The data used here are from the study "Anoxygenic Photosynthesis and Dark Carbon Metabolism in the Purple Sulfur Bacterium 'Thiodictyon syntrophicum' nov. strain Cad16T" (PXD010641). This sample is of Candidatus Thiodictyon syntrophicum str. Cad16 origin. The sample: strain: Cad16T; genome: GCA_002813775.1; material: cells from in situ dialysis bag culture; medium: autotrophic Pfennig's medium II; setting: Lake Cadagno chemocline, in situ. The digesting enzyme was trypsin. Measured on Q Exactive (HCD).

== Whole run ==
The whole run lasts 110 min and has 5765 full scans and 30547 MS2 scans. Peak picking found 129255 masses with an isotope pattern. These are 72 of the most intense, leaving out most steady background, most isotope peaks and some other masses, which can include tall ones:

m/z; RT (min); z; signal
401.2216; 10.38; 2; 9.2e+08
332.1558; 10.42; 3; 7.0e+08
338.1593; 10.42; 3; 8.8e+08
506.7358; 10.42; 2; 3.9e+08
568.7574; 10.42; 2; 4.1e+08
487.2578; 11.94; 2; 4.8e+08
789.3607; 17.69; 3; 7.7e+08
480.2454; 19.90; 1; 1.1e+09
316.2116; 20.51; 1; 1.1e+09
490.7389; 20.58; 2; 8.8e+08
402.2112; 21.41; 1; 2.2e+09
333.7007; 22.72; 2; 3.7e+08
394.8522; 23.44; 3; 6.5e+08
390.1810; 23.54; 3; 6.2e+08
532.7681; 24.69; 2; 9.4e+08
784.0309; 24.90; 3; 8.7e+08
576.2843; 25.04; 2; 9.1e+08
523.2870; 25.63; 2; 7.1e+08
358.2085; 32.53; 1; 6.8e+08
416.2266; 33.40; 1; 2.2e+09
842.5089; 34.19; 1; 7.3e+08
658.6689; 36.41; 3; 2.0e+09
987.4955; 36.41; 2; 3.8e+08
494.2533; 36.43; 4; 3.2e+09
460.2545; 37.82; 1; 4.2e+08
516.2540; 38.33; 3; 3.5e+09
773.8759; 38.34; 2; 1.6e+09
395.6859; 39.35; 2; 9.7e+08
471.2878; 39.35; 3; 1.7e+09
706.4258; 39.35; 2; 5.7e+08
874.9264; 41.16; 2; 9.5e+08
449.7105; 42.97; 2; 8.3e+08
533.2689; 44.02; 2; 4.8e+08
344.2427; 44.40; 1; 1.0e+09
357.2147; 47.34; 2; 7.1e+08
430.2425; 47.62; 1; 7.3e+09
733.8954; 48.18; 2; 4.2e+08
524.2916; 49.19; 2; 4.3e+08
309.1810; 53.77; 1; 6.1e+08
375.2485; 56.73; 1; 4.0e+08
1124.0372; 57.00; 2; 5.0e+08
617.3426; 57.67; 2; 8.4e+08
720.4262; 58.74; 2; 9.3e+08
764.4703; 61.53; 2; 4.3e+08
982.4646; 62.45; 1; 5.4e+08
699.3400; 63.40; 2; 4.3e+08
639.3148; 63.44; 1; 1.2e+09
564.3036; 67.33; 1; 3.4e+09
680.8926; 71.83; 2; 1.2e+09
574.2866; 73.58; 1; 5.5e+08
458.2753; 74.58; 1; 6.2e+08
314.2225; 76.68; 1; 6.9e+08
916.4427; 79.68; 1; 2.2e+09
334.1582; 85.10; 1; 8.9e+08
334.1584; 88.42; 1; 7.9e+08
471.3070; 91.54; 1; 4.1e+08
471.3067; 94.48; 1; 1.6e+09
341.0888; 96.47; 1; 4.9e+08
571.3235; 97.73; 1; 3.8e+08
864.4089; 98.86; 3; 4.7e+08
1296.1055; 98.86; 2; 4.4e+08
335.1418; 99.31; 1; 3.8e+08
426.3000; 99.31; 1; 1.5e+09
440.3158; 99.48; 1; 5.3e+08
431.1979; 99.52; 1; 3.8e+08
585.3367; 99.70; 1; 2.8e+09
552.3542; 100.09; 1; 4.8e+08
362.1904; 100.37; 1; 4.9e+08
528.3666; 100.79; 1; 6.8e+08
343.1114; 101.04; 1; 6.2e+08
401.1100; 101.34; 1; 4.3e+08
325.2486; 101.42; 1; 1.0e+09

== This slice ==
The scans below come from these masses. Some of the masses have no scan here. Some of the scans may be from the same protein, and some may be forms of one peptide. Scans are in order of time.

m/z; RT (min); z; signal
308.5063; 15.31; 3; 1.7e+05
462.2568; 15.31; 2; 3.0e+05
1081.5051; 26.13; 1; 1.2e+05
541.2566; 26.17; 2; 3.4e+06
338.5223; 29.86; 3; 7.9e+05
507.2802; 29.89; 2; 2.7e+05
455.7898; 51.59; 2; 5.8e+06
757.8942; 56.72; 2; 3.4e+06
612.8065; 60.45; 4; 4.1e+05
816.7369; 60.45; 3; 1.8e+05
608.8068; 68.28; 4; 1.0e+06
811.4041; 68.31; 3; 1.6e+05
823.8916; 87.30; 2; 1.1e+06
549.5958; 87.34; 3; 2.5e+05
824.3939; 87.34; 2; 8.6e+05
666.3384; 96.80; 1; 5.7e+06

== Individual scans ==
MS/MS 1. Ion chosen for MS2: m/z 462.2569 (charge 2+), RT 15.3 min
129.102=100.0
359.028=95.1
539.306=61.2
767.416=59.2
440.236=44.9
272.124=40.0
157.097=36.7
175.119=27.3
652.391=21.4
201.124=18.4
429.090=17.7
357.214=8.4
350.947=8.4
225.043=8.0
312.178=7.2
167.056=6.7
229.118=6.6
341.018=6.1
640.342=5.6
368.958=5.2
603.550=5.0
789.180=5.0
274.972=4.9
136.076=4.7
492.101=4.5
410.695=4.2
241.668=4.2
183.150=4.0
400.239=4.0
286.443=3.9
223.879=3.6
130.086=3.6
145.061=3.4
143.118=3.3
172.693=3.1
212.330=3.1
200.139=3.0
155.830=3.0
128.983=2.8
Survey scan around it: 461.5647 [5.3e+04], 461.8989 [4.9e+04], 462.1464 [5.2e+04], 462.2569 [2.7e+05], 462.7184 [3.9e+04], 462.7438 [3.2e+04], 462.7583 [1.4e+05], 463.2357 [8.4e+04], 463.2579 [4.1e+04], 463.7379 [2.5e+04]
Possible identities:
- GVDLVQHR (confidence 0.99)
Peak annotations:
y1+ 175.119
y2+ 312.178
y3+ 440.236
y4+ 539.306
y5+ 652.391
y6+ 767.416
b2+ 157.097
b3+ 272.124
a2+ 129.102
internal DL-CO 201.124
internal DL 229.118

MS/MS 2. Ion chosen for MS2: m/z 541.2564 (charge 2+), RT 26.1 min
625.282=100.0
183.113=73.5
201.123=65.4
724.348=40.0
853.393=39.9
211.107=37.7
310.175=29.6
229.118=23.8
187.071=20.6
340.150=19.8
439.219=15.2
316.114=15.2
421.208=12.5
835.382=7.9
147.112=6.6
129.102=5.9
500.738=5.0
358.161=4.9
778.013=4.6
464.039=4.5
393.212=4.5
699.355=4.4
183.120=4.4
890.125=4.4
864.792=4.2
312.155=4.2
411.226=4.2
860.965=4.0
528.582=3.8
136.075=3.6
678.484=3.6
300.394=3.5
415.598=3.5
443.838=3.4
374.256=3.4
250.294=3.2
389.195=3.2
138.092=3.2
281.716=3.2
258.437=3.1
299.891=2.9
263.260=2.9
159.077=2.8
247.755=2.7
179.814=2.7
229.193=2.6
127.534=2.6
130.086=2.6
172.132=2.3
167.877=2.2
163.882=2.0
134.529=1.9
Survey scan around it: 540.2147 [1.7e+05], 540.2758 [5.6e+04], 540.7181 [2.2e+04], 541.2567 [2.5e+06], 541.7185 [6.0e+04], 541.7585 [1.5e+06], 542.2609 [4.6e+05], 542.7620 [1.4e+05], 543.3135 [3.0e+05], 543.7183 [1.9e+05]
Possible identities:
- EVEVGEEYK (confidence 0.99)
Peak annotations:
y1+ 147.112
y2+ 310.175
y3+ 439.219
y5+ 625.282
y6+ 724.348
y7+ 853.393
b2+ 229.118
b3+ 358.161
y1-H2O+ 129.102
y1-NH3+ 130.086
y3-H2O+ 421.208
y7-H2O+ 835.382
b2-H2O+ 211.107
b3-H2O+ 340.150
a2+ 201.123
internal GE-CO 159.077
internal GE 187.071
internal GEE 316.114
Imm-Y 136.075

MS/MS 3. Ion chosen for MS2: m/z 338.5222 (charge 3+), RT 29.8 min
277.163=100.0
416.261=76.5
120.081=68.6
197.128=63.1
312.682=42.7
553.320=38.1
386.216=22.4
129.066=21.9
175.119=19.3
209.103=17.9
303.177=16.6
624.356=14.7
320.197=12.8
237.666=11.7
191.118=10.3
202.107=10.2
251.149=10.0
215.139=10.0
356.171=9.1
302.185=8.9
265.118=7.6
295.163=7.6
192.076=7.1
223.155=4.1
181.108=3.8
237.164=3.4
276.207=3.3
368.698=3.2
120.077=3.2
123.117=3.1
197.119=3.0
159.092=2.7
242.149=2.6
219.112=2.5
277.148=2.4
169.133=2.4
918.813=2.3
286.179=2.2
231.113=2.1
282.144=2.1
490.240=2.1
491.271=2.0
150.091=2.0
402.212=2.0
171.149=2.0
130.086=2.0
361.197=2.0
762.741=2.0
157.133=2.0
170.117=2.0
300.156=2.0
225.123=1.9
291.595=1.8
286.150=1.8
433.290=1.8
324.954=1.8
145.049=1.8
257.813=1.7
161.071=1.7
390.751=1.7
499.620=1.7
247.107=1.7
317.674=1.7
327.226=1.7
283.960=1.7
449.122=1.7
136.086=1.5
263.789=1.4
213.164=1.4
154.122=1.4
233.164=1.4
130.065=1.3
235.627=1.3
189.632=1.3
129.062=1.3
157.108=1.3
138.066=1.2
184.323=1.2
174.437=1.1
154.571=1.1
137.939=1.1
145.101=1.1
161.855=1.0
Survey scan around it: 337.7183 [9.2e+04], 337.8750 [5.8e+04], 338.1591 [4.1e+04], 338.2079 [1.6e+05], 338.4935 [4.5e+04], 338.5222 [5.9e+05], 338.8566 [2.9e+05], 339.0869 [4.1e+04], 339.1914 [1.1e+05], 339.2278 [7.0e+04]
Possible identities:
- EIFAHLQR (confidence 0.99)
Peak annotations:
y1+ 175.119
y2+ 303.177
y3+ 416.261
y4+ 553.320
y4++ 277.163
y5+ 624.356
y5++ 312.682
y6++ 386.216
y6+++ 257.813
y1-H2O+ 157.108
y2-NH3+ 286.150
b2-H2O+ 225.123
a2+ 215.139
internal AH-CO 181.108
internal FA-CO 191.118
internal AH 209.103
internal FA 219.112
internal HL-CO 223.155
internal LQ 242.149
internal HL 251.149
internal FAH 356.171
Imm-F 120.081

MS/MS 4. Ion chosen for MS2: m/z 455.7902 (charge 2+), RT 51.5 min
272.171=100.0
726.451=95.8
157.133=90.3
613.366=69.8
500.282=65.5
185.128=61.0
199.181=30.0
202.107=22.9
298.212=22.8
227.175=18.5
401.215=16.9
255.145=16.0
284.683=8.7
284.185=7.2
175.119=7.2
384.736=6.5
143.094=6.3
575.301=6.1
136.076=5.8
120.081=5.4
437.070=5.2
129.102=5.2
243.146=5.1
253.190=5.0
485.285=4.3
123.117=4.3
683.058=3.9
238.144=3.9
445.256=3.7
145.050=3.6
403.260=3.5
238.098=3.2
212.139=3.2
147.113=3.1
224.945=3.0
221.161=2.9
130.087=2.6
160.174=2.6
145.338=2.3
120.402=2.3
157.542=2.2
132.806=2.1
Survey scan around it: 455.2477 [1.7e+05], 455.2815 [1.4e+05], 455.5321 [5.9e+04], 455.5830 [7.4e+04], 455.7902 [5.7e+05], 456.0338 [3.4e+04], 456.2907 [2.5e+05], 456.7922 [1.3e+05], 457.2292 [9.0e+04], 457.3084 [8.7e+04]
Possible identities:
- AILLVEPR (confidence 0.99)
Peak annotations:
y1+ 175.119
y2+ 272.171
y3+ 401.215
y4+ 500.282
y5+ 613.366
y6+ 726.451
b2+ 185.128
b3+ 298.212
y2-NH3+ 255.145
a2+ 157.133
internal IL-CO 199.181
internal IL 227.175

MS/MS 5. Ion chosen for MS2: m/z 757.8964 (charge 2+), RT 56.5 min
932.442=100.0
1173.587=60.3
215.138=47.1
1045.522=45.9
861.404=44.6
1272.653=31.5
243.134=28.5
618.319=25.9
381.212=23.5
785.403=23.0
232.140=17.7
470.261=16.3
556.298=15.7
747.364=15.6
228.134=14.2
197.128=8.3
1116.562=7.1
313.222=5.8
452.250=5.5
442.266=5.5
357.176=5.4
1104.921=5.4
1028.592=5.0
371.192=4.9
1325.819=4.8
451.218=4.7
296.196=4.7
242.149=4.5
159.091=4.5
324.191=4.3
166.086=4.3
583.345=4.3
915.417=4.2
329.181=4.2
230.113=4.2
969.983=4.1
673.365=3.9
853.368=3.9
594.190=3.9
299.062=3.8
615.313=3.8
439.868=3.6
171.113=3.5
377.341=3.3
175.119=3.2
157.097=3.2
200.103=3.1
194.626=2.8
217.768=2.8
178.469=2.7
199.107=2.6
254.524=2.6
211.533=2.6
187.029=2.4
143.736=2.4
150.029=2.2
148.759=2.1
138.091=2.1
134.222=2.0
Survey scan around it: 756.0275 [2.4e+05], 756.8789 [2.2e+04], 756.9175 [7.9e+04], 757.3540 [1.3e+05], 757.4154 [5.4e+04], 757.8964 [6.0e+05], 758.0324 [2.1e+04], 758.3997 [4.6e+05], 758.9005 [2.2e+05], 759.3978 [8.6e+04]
Possible identities:
- EIVGAIANESGLEGR (confidence 0.99)
Peak annotations:
y1+ 175.119
y2+ 232.140
y6+ 618.319
y7+ 747.364
y8+ 861.404
y9+ 932.442
y10+ 1045.522
y11+ 1116.562
y12+ 1173.587
y13+ 1272.653
b2+ 243.134
b5+ 470.261
b6+ 583.345
y9-NH3+ 915.417
b3-H2O+ 324.191
b4-H2O+ 381.212
b5-H2O+ 452.250
a2+ 215.138
a5+ 442.266
internal VG 157.097
internal GL 171.113
internal VGA 228.134
internal GAI 242.149
internal GLEG 357.176

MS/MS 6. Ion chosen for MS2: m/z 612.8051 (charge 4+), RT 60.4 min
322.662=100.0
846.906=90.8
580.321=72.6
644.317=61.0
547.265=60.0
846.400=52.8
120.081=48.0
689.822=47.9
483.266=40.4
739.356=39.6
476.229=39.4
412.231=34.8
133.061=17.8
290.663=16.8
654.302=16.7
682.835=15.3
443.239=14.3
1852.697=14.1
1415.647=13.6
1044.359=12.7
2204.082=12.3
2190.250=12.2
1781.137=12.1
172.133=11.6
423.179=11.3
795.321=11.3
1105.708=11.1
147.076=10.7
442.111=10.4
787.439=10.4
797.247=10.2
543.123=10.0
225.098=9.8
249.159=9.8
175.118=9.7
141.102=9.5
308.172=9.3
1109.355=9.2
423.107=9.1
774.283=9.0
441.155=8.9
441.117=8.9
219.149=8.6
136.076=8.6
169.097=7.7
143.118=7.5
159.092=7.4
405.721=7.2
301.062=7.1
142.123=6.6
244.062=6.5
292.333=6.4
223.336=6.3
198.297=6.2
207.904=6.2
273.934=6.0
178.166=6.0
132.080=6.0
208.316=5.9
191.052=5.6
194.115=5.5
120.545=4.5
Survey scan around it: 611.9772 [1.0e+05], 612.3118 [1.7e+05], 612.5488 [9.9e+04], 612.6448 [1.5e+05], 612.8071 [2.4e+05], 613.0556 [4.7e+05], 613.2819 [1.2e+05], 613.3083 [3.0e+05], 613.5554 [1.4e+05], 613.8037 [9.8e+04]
Possible identities:
- YIGHIDIQDDHAVVDLPAGM(ox)PR (confidence 0.90)
Peak annotations:
y1+ 175.118
y4+ 476.229
y5+ 547.265
y6+ 644.317
y6++ 322.662
b11++ 654.302
b12++ 689.822
b13++ 739.356
b15++ 846.400
y4-CH4SO+ 412.231
y5-CH4SO+ 483.266
y6-CH4SO+ 580.321
y6-CH4SO++ 290.663
a2+ 249.159
internal IGH 308.172
Imm-Y 136.076
b15++ isotope 846.906

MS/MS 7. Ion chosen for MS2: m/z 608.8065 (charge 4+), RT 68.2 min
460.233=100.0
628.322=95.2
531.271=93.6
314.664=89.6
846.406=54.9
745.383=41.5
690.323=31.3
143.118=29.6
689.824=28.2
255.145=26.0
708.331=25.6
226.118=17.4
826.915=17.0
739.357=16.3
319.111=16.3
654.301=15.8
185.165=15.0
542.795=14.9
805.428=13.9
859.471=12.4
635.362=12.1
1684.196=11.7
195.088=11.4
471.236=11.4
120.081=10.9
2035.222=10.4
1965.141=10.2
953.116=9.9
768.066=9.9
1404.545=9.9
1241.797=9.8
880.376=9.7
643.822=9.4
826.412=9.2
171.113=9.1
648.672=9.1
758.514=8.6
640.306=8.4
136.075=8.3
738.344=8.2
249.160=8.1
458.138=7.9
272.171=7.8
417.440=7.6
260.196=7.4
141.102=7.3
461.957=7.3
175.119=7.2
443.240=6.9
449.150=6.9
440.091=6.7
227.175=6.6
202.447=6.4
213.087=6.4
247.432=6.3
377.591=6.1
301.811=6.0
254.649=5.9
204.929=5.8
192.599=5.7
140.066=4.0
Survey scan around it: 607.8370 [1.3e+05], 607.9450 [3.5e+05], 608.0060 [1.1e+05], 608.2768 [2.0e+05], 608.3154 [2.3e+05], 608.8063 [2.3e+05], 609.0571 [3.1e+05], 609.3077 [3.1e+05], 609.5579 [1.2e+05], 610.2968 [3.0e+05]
Relative to scan 6, the neutral mass is about 15.99 Da lighter. Recurring here: that scan's b11++, b12++, b13++, b15++ and y1+. Moved by the same mass, divided by the ion's charge: that scan's y4+ to 460.233, y5+ to 531.271, y6+ to 628.322, y6++ to 314.664.
Possible identities:
- YIGHIDIQDDHAVVDLPAGMPR (confidence 0.90)
Peak annotations:
y1+ 175.119
y2+ 272.171
y4+ 460.233
y5+ 531.271
y6+ 628.322
y6++ 314.664
b4+ 471.236
b11++ 654.301
b12++ 689.824
b13++ 739.357
b15++ 846.406
y2-NH3+ 255.145
y14-NH3++ 738.344
a2+ 249.160
a4+ 443.240
internal IG-CO 143.118
internal IG 171.113
internal GH 195.088
internal PAG 226.118
Imm-Y 136.075
b12++ isotope 690.323

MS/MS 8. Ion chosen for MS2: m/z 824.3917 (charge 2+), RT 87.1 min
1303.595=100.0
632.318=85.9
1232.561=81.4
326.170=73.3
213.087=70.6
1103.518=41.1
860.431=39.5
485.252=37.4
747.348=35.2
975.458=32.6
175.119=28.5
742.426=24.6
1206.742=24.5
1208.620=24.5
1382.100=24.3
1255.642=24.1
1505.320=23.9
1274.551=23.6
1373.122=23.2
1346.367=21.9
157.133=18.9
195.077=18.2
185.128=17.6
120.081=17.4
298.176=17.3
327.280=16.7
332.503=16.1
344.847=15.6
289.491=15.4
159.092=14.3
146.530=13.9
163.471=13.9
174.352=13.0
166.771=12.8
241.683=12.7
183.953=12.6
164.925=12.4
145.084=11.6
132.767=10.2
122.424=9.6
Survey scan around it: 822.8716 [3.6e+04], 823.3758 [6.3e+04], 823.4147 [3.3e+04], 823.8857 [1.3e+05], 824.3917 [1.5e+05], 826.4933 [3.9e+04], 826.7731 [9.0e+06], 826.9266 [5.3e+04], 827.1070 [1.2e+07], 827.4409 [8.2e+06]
Possible identities:
- ETLAEQDLDFFYR at M+1 (confidence 0.99)
Peak annotations:
y1+ 175.119
y3+ 485.252
y4+ 632.318
y5+ 747.348
y6+ 860.431
y7+ 975.458
y8+ 1103.518
y9+ 1232.561
y10+ 1303.595
b2-H2O+ 213.087
b3-H2O+ 326.170
internal LA-CO 157.133
internal LA 185.128
Imm-F 120.081

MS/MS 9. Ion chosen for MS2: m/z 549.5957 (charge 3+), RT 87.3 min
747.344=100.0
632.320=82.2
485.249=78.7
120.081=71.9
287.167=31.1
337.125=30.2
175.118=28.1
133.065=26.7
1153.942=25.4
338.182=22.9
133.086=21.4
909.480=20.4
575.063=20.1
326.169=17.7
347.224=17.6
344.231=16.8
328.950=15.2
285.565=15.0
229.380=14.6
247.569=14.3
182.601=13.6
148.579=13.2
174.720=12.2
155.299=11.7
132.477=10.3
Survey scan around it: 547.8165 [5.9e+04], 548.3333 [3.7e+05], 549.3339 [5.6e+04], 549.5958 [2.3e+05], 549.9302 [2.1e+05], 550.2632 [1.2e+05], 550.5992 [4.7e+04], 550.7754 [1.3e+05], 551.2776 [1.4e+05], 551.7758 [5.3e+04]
Possible identities:
- ETLAEQDLDFFYR (confidence 0.90)
Peak annotations:
y1+ 175.118
y2+ 338.182
y3+ 485.249
y4+ 632.320
y5+ 747.344
b3-H2O+ 326.169
Imm-F 120.081

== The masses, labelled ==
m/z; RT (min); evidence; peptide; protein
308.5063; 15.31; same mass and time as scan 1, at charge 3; GVDLVQHR; deaD
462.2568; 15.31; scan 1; GVDLVQHR; deaD
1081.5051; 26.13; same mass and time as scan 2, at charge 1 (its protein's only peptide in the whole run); EVEVGEEYK; Ferredoxin (A0A2K8UCH3) (rests on one peptide)
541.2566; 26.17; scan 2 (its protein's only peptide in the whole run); EVEVGEEYK; Ferredoxin (A0A2K8UCH3) (rests on one peptide)
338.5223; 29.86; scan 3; EIFAHLQR; deaD
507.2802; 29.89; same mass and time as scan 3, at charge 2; EIFAHLQR; deaD
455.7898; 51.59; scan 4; AILLVEPR; deaD
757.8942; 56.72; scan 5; EIVGAIANESGLEGR; deaD
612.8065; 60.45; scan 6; YIGHIDIQDDHAVVDLPAGM(ox)PR; deaD
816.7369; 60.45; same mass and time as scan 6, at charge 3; YIGHIDIQDDHAVVDLPAGM(ox)PR; deaD
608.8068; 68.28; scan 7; YIGHIDIQDDHAVVDLPAGMPR; deaD
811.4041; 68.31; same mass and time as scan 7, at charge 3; YIGHIDIQDDHAVVDLPAGMPR; deaD
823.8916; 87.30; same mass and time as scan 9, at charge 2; ETLAEQDLDFFYR; deaD
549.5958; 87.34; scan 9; ETLAEQDLDFFYR; deaD
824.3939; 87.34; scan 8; ETLAEQDLDFFYR at M+1; deaD
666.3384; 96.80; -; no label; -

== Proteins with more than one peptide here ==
- Scans 1, 3, 4, 5, 6, 7, 8 and 9: 6 peptides of ATP-dependent RNA helicase DeaD (deaD, A0A2K8UFI2, Candidatus Thiodictyon). These scans cover residues 454-461, 502-514, 767-774 and 787-831 of its 902 residues.